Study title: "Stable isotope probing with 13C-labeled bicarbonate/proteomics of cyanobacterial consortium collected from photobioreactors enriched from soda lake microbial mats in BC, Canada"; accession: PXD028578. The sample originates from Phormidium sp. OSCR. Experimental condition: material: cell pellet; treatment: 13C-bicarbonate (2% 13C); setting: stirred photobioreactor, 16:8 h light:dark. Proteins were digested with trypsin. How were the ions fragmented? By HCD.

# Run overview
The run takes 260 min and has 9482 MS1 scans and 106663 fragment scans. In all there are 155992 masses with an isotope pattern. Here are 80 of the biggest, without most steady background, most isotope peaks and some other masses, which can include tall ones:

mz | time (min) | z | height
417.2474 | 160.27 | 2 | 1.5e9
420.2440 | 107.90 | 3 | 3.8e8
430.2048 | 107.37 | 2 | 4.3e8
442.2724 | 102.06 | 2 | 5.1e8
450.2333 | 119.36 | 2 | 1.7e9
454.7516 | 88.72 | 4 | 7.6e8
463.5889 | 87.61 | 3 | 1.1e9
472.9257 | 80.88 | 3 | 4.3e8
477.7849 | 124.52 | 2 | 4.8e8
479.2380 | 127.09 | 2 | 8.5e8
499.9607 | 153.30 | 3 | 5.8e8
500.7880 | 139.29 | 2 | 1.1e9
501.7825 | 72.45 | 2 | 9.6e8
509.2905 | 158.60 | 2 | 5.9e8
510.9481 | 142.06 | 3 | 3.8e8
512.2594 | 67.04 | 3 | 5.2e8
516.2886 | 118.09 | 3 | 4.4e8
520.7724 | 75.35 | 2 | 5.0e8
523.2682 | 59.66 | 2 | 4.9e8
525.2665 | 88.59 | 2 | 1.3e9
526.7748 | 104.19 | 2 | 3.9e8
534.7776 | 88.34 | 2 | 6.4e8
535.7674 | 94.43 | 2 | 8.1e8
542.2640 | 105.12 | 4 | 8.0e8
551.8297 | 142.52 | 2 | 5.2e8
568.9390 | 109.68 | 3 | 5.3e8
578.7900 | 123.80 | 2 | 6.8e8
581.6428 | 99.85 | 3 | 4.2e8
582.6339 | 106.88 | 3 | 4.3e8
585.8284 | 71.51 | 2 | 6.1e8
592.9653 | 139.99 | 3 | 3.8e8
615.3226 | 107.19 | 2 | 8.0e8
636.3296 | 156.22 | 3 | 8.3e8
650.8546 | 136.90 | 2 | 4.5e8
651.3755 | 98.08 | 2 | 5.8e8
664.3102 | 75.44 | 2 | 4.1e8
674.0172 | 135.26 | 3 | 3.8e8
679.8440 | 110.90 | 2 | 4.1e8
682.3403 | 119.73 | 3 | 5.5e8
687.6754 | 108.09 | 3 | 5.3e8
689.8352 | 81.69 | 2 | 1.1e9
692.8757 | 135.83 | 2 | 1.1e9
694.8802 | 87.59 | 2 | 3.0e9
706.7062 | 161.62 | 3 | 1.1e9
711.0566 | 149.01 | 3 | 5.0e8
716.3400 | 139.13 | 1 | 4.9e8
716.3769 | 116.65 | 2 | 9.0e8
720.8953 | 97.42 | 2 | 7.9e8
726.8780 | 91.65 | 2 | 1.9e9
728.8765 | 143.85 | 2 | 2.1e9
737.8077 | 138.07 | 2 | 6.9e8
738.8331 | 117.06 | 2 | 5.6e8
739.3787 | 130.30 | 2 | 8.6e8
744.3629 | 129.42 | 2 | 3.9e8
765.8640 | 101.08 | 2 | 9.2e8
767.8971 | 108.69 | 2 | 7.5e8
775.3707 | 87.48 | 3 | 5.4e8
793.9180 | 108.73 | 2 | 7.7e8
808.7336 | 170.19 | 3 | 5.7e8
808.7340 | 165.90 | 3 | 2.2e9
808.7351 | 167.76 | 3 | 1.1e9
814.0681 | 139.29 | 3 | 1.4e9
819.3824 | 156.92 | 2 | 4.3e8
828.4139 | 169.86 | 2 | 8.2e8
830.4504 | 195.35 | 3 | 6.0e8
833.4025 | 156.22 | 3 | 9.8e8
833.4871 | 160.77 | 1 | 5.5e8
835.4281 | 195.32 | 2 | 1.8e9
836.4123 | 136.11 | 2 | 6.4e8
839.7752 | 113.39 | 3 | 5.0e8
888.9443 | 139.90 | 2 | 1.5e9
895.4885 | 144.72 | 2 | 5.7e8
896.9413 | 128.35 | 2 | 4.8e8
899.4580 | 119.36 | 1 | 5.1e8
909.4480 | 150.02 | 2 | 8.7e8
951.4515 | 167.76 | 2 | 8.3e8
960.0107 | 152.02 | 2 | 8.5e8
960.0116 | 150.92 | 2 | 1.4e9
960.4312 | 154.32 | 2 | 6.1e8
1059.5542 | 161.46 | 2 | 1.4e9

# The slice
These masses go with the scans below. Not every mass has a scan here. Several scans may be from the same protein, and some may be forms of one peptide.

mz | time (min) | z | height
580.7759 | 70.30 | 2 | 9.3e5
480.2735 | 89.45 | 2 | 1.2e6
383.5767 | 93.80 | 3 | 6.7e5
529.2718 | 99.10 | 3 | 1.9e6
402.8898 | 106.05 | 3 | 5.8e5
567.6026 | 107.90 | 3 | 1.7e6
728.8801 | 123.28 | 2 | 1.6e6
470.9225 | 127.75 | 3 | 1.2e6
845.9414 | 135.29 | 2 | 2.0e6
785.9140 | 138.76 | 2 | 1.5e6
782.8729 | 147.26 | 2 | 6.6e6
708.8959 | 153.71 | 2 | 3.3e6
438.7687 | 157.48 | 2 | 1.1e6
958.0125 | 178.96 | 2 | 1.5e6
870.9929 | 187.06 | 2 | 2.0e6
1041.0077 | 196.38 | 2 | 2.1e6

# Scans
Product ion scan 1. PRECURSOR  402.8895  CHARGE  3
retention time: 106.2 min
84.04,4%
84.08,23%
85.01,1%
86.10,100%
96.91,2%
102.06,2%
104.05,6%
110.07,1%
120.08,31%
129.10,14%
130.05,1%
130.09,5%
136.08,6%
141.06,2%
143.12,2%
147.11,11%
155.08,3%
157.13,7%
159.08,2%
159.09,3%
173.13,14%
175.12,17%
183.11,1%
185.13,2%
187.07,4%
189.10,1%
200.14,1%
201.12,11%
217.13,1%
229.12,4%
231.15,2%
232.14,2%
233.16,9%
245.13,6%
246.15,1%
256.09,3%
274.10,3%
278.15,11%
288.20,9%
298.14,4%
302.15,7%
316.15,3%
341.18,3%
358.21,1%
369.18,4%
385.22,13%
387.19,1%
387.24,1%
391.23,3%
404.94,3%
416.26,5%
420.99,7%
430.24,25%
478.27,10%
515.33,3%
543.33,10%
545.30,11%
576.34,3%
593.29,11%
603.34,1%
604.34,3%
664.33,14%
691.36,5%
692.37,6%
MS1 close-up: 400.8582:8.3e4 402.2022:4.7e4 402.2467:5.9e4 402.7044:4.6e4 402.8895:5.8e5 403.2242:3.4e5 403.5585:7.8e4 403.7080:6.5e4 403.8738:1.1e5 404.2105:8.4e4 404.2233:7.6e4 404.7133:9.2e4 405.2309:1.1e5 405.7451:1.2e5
Ranking:
  KGPFIADSLMK 0.99
Fragment ions:
imm. K-NH3 84.08
imm. L/I 86.10
imm. M 104.05
imm. F 120.08
y1-H2O 129.10
y1-NH3 130.09
y1 147.11
int(GP) 155.08
int(IA-CO) 157.13
int(AD-CO) 159.08
int(SL-CO) 173.13
int(SL-H2O) 183.11
int(IA) 185.13
int(AD) 187.07
int(SL) 201.12
int(PF-CO) 217.13
int(PF) 245.13
int(ADS-H2O) 256.09
int(ADS) 274.10
y2 278.15
int(DSL-H2O) 298.14
int(GPF) 302.15
int(DSL) 316.15
y9 3+ 341.18
int(PFI) 358.21
int(IADS) 387.19
y3 391.23
b4 430.24
y4 478.27
a5 515.33
b5 543.33
y5 593.29
y6 664.33

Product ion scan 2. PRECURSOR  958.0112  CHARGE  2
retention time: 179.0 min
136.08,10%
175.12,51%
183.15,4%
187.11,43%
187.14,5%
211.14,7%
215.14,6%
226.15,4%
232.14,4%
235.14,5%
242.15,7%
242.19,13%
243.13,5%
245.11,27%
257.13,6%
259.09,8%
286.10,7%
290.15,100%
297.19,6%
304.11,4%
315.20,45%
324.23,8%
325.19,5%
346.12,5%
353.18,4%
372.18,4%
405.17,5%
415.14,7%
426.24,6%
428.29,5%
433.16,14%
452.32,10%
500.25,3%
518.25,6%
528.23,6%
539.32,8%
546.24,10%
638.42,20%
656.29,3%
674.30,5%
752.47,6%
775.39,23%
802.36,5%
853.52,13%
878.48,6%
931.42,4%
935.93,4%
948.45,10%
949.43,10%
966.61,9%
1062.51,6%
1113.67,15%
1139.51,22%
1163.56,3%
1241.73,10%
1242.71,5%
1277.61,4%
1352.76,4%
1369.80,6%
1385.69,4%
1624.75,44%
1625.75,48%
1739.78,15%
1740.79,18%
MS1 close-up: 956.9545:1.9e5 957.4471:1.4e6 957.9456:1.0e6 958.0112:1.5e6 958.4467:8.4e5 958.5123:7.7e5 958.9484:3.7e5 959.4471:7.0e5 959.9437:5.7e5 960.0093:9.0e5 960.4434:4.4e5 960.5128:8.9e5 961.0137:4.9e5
Ranking:
  SSEELQQFITNPIIKPA 0.99
Fragment ions:
y2 187.11
b3-H2O 286.10
y3-H2O 297.19
b3 304.11
y3 315.20
int(PII) 324.23
int(NPI) 325.19
int(SEE) 346.12
int(EEL) 372.18
b4-H2O 415.14
int(ITNP) 426.24
y4 428.29
b4 433.16
int(PIIK) 452.32
b5-H2O 528.23
b5 546.24
y6 638.42
b6-H2O 656.29
b6 674.30
y7 752.47
b7 802.36
y8 853.52
b8-H2O 931.42
b8 949.43
y9 966.61
b9 1062.51
y10 1113.67
b10 1163.56
y11 1241.73
b11 1277.61
y12-NH3 1352.76

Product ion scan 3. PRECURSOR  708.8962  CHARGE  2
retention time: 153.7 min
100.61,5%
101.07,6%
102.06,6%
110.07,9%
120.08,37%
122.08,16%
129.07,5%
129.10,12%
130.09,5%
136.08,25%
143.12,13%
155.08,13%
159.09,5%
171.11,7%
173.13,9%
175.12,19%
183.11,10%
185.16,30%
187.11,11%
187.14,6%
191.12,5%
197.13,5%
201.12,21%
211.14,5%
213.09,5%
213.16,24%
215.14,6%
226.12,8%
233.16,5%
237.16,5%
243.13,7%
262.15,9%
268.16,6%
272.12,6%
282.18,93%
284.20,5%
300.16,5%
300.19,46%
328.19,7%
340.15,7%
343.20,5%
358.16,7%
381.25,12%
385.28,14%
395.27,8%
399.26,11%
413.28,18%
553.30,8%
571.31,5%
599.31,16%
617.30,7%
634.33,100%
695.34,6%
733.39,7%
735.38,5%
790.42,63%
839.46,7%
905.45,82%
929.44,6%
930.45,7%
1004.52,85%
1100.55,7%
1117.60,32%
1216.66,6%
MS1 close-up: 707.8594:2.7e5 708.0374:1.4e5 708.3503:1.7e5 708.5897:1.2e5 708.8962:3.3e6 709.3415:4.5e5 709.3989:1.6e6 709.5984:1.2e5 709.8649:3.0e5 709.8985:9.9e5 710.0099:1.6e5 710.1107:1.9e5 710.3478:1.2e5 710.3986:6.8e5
Ranking:
  ISVIVDGVPQFSR 0.99
Fragment ions:
imm. Q 101.07
imm. F 120.08
a2 173.13
y1 175.12
b2-H2O 183.11
int(VI-CO) 185.16
int(SV) 187.11
int(VP) 197.13
b2 201.12
int(VI) 213.16
int(PQ) 226.12
y2 262.15
int(VDG) 272.12
b3-H2O 282.18
b3 300.19
int(IVD) 328.19
a4 385.28
b4-H2O 395.27
int(SVIV) 399.26
b4 413.28
y5-NH3 617.30
y5 634.33
y6 733.39
y7 790.42
y8 905.45
y9 1004.52
y10 1117.60
y11 1216.66

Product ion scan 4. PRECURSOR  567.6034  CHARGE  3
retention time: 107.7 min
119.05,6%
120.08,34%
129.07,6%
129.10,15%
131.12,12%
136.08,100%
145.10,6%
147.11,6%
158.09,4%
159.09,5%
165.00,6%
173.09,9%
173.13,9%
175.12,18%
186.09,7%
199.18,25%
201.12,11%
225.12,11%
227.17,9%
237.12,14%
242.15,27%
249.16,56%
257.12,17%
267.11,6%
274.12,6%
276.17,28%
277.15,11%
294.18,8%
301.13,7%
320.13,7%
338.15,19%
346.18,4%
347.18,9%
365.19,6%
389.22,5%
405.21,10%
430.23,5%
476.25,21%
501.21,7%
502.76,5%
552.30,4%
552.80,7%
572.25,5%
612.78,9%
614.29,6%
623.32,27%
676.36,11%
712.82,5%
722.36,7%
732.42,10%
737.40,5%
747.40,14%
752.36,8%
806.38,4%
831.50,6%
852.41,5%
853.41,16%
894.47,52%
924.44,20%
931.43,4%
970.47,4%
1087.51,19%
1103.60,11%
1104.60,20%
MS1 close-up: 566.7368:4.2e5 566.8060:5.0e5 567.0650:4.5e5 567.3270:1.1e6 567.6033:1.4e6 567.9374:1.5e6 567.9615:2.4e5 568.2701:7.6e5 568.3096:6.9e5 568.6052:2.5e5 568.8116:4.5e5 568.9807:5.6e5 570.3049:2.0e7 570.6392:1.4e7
Ranking:
  YLAEHYATEFAETR 0.99
Fragment ions:
imm. F 120.08
imm. Y 136.08
int(AT-CO) 145.10
y1-NH3 158.09
int(AT) 173.09
y1 175.12
a2 249.16
int(EH) 267.11
y2 276.17
b2 277.15
int(HY) 301.13
int(AEH-H2O) 320.13
int(AEH) 338.15
y3 405.21
y4 476.25
int(AEHY) 501.21
y10 2+ 612.78
b5 614.29
y5 623.32
y12 2+ 712.82
y6 752.36
y7 853.41
y8 924.44
b8-H2O 931.43
y9 1087.51
Likely interfering peptide: LQFASTVVDR, 2+, precursor 568.31. Ions: b2 242.15, b3 389.22, y6 676.36, b7 747.40, y8 894.47

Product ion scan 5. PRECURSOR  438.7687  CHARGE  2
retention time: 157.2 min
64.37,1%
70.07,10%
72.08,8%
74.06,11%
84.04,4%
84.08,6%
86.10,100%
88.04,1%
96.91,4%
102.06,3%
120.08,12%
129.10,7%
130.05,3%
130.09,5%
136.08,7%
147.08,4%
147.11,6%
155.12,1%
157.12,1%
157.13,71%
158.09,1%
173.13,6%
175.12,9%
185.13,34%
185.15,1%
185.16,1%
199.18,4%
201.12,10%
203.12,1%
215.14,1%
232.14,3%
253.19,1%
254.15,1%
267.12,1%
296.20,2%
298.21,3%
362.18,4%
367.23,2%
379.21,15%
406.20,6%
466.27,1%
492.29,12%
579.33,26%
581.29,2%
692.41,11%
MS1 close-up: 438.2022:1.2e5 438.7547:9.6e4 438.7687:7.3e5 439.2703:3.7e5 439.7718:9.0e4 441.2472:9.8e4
Ranking:
  ALLSIFGR 0.99
Fragment ions:
imm. L/I 86.10
imm. F 120.08
a2 157.13
y1-NH3 158.09
int(LS-CO) 173.13
y1 175.12
b2 185.13
int(LS) 201.12
y2 232.14
b3 298.21
y3-NH3 362.18
b4-H2O 367.23
y3 379.21
y4 492.29
y5 579.33
y6 692.41

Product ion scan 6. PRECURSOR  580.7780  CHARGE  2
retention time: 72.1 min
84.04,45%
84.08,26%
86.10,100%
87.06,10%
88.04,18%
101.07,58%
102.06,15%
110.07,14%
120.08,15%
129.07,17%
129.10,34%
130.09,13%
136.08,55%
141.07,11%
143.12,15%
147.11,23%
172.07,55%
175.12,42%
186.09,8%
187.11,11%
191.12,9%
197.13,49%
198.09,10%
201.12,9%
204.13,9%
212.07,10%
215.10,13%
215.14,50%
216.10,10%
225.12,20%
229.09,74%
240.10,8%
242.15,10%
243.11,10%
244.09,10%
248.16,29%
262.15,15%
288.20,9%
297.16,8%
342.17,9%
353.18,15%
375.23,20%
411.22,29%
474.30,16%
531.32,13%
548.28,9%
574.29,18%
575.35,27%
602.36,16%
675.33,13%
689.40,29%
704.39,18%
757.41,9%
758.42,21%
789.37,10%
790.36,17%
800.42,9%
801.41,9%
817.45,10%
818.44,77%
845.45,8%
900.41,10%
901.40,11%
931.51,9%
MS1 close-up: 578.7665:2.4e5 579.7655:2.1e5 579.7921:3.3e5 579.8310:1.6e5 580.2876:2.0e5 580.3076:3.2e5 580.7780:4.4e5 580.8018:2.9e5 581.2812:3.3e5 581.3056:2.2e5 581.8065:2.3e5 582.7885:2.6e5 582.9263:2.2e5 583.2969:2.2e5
Ranking: unknown

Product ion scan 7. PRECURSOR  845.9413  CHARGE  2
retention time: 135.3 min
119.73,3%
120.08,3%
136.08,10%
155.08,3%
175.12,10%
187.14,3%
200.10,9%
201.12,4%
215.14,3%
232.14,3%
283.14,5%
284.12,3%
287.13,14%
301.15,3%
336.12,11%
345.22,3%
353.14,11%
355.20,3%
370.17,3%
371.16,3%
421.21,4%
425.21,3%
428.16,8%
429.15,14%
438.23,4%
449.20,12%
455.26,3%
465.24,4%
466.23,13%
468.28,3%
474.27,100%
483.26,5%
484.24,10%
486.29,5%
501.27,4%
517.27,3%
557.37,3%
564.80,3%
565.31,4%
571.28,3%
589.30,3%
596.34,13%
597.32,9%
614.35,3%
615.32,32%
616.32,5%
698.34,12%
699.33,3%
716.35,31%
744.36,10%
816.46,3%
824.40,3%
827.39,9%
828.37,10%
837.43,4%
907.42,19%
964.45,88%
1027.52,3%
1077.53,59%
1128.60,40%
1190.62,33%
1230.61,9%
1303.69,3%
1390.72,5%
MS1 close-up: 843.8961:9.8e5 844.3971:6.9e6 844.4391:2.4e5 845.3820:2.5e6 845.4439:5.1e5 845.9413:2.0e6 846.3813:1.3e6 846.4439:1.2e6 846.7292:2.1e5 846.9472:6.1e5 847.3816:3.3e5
Ranking:
  QATSLLLGYEPNTAGR 0.99
Fragment ions:
imm. Y 136.08
y1 175.12
b2 200.10
int(SL) 201.12
y2 232.14
b3-H2O 283.14
b3-NH3 284.12
int(NTA) 287.13
b3 301.15
b4-H2O 370.17
b4-NH3 371.16
b5-H2O 483.26
b5-NH3 484.24
b5 501.27
b6-H2O 596.34
b6-NH3 597.32
b6 614.35
y6 615.32
y7 744.36
p-NH3 2+ 837.43
y8 907.42
y9 964.45
y10 1077.53
y11 1190.62
y12 1303.69
y13 1390.72

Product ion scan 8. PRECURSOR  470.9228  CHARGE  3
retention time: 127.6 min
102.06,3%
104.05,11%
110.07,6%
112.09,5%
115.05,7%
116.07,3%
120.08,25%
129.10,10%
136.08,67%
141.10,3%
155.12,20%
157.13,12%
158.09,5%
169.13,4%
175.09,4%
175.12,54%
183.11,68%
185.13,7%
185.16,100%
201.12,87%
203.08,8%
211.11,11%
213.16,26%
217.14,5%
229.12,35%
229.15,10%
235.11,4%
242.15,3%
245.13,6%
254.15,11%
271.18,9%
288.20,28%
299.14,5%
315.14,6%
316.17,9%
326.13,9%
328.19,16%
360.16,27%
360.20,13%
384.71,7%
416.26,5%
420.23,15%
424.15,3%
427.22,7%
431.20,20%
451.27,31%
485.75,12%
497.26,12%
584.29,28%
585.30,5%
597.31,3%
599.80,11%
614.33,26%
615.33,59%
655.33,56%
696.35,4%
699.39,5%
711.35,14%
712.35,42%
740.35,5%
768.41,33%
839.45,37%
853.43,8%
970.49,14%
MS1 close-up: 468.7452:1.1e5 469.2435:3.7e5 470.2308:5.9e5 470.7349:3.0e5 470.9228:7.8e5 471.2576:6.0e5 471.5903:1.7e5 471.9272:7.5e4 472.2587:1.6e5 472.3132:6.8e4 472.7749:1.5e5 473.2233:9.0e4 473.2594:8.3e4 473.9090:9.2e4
Ranking:
  LVDLMAIASHGQR 0.99
Fragment ions:
imm. M 104.05
imm. H 110.07
imm. R-NH3 112.09
y1-NH3 158.09
y1 175.12
a2 185.16
b2 213.16
int(LMA) 316.17
int(DLM) 360.16
y3 360.20
y7 2+ 384.71
y8 2+ 420.23
int(DLMA) 431.20
y9 2+ 485.75
y4 497.26
y5 584.29
y11 2+ 599.80
y6 655.33
y7 768.41
y8 839.45
y9 970.49

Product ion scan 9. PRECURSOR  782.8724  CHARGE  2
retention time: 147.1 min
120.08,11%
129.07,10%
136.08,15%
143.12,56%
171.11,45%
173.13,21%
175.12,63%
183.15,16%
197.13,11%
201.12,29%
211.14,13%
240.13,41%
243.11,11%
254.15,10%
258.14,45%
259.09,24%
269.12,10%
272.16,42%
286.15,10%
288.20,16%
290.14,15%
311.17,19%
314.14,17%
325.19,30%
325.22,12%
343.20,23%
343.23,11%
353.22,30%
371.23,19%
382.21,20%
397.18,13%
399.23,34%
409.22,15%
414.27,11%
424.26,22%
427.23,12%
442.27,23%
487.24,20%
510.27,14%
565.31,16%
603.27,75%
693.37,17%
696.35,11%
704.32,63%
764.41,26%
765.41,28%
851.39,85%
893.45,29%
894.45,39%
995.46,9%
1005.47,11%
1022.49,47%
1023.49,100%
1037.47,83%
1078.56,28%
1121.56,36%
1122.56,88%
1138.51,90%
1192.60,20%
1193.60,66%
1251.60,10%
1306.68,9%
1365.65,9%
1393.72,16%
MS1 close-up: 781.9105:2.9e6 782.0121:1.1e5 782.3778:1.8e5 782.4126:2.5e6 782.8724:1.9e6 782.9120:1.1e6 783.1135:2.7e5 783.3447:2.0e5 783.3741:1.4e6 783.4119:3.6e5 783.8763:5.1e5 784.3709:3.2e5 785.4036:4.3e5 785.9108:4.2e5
Ranking:
  GAAGGLTWFTPSEDR 0.99
Fragment ions:
imm. F 120.08
b2 129.07
y1 175.12
int(GLT-H2O) 254.15
int(GLT) 272.16
a5 286.15
y2 290.14
b5 314.14
a6 399.23
b6-H2O 409.22
b6 427.23
b7-H2O 510.27
y5 603.27
b8-H2O 696.35
y6 704.32
y7 851.39
y8 1037.47
y9 1138.51
y10 1251.60
y12 1365.65

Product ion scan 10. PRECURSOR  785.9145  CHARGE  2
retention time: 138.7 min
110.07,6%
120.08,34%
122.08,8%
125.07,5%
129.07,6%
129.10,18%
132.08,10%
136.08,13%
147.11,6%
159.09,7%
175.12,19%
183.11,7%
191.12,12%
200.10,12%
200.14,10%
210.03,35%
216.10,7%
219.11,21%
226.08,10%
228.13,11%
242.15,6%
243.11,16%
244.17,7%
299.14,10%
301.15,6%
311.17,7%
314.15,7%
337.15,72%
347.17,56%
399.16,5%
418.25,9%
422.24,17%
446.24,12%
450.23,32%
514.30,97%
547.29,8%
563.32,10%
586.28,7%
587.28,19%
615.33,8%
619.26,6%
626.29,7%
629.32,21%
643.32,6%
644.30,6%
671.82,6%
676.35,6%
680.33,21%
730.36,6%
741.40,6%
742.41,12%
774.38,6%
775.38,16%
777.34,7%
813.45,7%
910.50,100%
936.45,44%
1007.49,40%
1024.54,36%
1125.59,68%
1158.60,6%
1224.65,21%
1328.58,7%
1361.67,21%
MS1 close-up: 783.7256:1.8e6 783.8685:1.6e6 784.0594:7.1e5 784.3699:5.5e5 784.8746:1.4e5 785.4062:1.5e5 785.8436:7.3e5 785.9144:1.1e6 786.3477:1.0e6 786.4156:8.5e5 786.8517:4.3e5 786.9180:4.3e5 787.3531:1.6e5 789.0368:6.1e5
Ranking:
  FAQVTNPAIDPLRE 0.99
Fragment ions:
imm. F 120.08
a2 191.12
int(AQ) 200.10
int(QV-CO) 200.14
int(TN) 216.10
b2 219.11
int(QV) 228.13
b3 347.17
a4 418.25
b4 446.24
y4 514.30
b5 547.29
y5 629.32
b6-H2O 643.32
b6-NH3 644.30
y6 742.41
y7 813.45
y8 910.50
y9 1024.54
y10 1125.59
y11 1224.65

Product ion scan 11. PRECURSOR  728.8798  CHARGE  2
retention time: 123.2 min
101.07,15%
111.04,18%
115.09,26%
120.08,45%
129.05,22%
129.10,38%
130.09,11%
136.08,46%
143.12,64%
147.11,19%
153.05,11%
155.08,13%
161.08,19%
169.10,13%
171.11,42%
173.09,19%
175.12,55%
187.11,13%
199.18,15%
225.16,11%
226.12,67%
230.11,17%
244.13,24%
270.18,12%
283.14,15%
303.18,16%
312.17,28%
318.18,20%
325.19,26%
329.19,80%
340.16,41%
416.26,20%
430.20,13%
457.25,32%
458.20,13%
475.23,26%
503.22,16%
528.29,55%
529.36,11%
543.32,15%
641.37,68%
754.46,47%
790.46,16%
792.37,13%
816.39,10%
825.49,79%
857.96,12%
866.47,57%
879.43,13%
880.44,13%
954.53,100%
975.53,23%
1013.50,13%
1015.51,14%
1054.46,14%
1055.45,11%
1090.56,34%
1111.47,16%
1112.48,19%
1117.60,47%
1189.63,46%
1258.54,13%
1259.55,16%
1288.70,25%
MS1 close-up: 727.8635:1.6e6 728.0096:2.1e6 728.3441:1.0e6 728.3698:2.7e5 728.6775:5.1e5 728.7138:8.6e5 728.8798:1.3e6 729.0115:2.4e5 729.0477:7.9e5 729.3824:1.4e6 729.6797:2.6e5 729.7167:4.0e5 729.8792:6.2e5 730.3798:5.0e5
Ranking:
  GGGPAYEAILAQPGR 0.99
Fragment ions:
imm. Q 101.07
imm. Y 136.08
y1 175.12
int(GPA) 226.12
int(QPG) 283.14
y3-NH3 312.17
y3 329.19
b5 340.16
y4 457.25
a6 475.23
b6 503.22
y5 528.29
y6 641.37
y7 754.46
b9 816.39
y8 825.49
y9 954.53
y10 1117.60

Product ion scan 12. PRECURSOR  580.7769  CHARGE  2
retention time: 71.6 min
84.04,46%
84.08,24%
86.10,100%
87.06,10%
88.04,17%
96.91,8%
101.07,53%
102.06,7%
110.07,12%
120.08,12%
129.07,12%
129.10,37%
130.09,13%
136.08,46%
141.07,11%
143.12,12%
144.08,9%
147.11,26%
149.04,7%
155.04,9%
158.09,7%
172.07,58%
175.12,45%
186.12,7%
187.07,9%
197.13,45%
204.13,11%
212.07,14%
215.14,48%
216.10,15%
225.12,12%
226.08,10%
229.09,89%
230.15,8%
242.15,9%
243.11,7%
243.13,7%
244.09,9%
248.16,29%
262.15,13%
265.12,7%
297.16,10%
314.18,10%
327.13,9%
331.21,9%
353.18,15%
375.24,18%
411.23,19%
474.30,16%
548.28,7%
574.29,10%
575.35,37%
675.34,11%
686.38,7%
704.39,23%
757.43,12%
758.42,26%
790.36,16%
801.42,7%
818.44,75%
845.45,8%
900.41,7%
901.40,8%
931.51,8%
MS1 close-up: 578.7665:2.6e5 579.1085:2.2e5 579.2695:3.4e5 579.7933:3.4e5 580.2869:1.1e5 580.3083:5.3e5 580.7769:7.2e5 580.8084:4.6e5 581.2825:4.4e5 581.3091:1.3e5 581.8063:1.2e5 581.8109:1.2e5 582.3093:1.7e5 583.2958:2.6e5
Ranking: not identified

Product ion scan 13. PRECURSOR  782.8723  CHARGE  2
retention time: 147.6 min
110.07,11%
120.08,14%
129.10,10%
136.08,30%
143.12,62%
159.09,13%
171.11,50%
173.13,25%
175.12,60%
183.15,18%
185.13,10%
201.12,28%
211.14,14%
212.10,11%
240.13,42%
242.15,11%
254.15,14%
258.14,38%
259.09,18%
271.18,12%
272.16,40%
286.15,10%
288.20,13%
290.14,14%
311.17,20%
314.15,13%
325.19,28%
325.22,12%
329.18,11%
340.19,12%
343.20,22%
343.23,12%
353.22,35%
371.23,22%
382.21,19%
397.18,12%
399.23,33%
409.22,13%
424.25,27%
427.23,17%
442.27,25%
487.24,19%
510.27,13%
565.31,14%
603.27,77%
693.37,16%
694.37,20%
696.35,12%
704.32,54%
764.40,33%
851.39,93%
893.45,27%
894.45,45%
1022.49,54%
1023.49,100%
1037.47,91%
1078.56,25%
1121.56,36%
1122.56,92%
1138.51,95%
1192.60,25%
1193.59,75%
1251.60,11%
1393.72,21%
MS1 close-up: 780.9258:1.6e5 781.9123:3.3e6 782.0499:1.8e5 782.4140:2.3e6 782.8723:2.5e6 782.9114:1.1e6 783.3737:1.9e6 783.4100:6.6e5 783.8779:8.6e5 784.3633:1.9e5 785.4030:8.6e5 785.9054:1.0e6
The same precursor as scan 9. The peaks in common include scan 9's y1, y2, y5, y6, y7, y8, y9 and y10.
Ranking:
  GAAGGLTWFTPSEDR 0.99
Fragment ions:
imm. F 120.08
imm. W 159.09
y1 175.12
int(GLT-H2O) 254.15
int(GLT) 272.16
a5 286.15
y2 290.14
b5 314.15
int(GGLT) 329.18
a6 399.23
b6-H2O 409.22
b6 427.23
b7-H2O 510.27
y5 603.27
b8-H2O 696.35
y6 704.32
y7 851.39
y8 1037.47
y9 1138.51
y10 1251.60

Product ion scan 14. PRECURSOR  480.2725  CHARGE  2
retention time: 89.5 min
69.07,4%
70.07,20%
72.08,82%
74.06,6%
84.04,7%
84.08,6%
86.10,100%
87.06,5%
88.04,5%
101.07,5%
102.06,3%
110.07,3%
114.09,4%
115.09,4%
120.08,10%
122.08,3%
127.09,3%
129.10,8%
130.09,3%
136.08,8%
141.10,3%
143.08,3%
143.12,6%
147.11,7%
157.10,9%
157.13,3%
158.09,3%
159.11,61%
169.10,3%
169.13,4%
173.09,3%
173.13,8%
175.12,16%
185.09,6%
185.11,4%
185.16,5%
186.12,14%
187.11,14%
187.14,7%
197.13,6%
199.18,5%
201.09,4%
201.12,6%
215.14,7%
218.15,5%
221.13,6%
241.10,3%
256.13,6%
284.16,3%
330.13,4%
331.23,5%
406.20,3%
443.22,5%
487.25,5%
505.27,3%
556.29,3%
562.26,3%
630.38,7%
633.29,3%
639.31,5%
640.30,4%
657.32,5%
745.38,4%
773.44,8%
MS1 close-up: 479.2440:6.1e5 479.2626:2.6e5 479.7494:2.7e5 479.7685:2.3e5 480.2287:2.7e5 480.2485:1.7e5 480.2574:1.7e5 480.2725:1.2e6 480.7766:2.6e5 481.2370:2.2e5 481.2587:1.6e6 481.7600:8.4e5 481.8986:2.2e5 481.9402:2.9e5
Ranking:
  SVAEEIIAK 0.95
Fragment ions:
imm. V 72.08
imm. E-H2O 84.04
imm. K-NH3 84.08
imm. L/I 86.10
imm. E 102.06
y1-H2O 129.10
y1-NH3 130.09
y1 147.11
a2 159.11
b2-H2O 169.10
int(AE-CO) 173.09
b2 187.11
int(AE) 201.09
y2-NH3 201.12
y2 218.15
int(AEE) 330.13
y3 331.23
int(AEEI) 443.22
y7 773.44

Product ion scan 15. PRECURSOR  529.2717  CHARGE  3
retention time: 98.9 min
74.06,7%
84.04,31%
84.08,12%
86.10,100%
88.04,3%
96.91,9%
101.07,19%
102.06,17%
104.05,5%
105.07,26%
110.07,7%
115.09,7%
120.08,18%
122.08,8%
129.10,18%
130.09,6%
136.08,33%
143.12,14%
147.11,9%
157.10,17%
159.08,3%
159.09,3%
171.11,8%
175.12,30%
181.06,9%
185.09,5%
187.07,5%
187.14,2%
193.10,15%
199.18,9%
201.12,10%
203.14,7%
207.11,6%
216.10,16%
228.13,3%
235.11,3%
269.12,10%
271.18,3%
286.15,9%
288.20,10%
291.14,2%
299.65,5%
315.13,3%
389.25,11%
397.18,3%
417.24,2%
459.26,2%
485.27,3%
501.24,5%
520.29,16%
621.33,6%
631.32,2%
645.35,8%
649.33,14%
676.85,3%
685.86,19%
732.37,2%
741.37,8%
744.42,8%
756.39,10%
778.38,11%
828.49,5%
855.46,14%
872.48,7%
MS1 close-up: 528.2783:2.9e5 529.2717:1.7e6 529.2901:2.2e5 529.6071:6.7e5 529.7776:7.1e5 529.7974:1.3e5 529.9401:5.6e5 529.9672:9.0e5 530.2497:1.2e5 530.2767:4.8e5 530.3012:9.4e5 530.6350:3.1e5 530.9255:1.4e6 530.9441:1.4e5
Ranking:
  SQERPPLEEMTLR 0.99
Fragment ions:
imm. T 74.06
imm. E-H2O 84.04
imm. L/I 86.10
imm. Q 101.07
imm. E 102.06
imm. M 104.05
y1 175.12
b2 216.10
y2-NH3 271.18
y2 288.20
b5-NH3 2+ 291.14
b5 2+ 299.65
y3 389.25
b4 501.24
y4 520.29
y10 2+ 621.33
y5-H2O 631.32
y5 649.33
y11-H2O 2+ 676.85
y11 2+ 685.86
y12-NH3 2+ 741.37
y6 778.38

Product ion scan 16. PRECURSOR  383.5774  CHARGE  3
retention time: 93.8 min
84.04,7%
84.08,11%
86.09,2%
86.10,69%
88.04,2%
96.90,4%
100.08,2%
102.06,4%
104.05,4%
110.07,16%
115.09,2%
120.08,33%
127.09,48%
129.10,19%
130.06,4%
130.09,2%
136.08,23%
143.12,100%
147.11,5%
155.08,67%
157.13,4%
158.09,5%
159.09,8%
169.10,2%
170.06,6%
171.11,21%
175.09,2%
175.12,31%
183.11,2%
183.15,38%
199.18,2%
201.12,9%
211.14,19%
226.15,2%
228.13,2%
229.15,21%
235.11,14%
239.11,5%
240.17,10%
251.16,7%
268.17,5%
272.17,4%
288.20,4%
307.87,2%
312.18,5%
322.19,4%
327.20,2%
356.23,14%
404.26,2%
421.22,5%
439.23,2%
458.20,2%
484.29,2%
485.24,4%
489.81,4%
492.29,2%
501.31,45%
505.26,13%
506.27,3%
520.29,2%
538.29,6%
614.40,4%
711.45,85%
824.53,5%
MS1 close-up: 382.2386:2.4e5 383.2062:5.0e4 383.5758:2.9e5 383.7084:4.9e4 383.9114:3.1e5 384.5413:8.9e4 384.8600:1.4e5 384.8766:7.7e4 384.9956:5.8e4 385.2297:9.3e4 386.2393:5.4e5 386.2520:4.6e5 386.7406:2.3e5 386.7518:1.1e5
Ranking:
  AVGPIPLPTKR 0.99
Fragment ions:
imm. K-NH3 84.08
imm. L/I 86.10
int(GP-CO) 127.09
a2 143.12
int(GP) 155.08
y1-NH3 158.09
b2 171.11
y1 175.12
int(PI-CO) 183.15
int(PI) 211.14
b3 228.13
y4 2+ 251.16
int(GPI) 268.17
y8 3+ 307.87
int(PTK) 327.20
y6 2+ 356.23
y3 404.26
y4-NH3 484.29
y9 2+ 489.81
y4 501.31
y5 614.40
y6 711.45
y7 824.53

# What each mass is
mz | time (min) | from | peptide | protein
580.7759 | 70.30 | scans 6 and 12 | unknown | -
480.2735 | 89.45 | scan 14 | SVAEEIIAK | -
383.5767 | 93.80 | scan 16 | AVGPIPLPTKR | -
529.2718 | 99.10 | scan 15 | SQERPPLEEMTLR | -
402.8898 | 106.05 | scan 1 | KGPFIADSLMK | -
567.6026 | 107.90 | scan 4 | YLAEHYATEFAETR | -
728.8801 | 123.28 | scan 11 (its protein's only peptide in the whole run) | GGGPAYEAILAQPGR | ppc (rests on one peptide)
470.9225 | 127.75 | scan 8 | LVDLMAIASHGQR | -
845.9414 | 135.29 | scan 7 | QATSLLLGYEPNTAGR | -
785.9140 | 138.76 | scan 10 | FAQVTNPAIDPLRE | -
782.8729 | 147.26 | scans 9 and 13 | GAAGGLTWFTPSEDR | -
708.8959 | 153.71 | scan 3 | ISVIVDGVPQFSR | -
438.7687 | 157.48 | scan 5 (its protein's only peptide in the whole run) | ALLSIFGR | nusG (rests on one peptide)
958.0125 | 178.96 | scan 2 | SSEELQQFITNPIIKPA | -
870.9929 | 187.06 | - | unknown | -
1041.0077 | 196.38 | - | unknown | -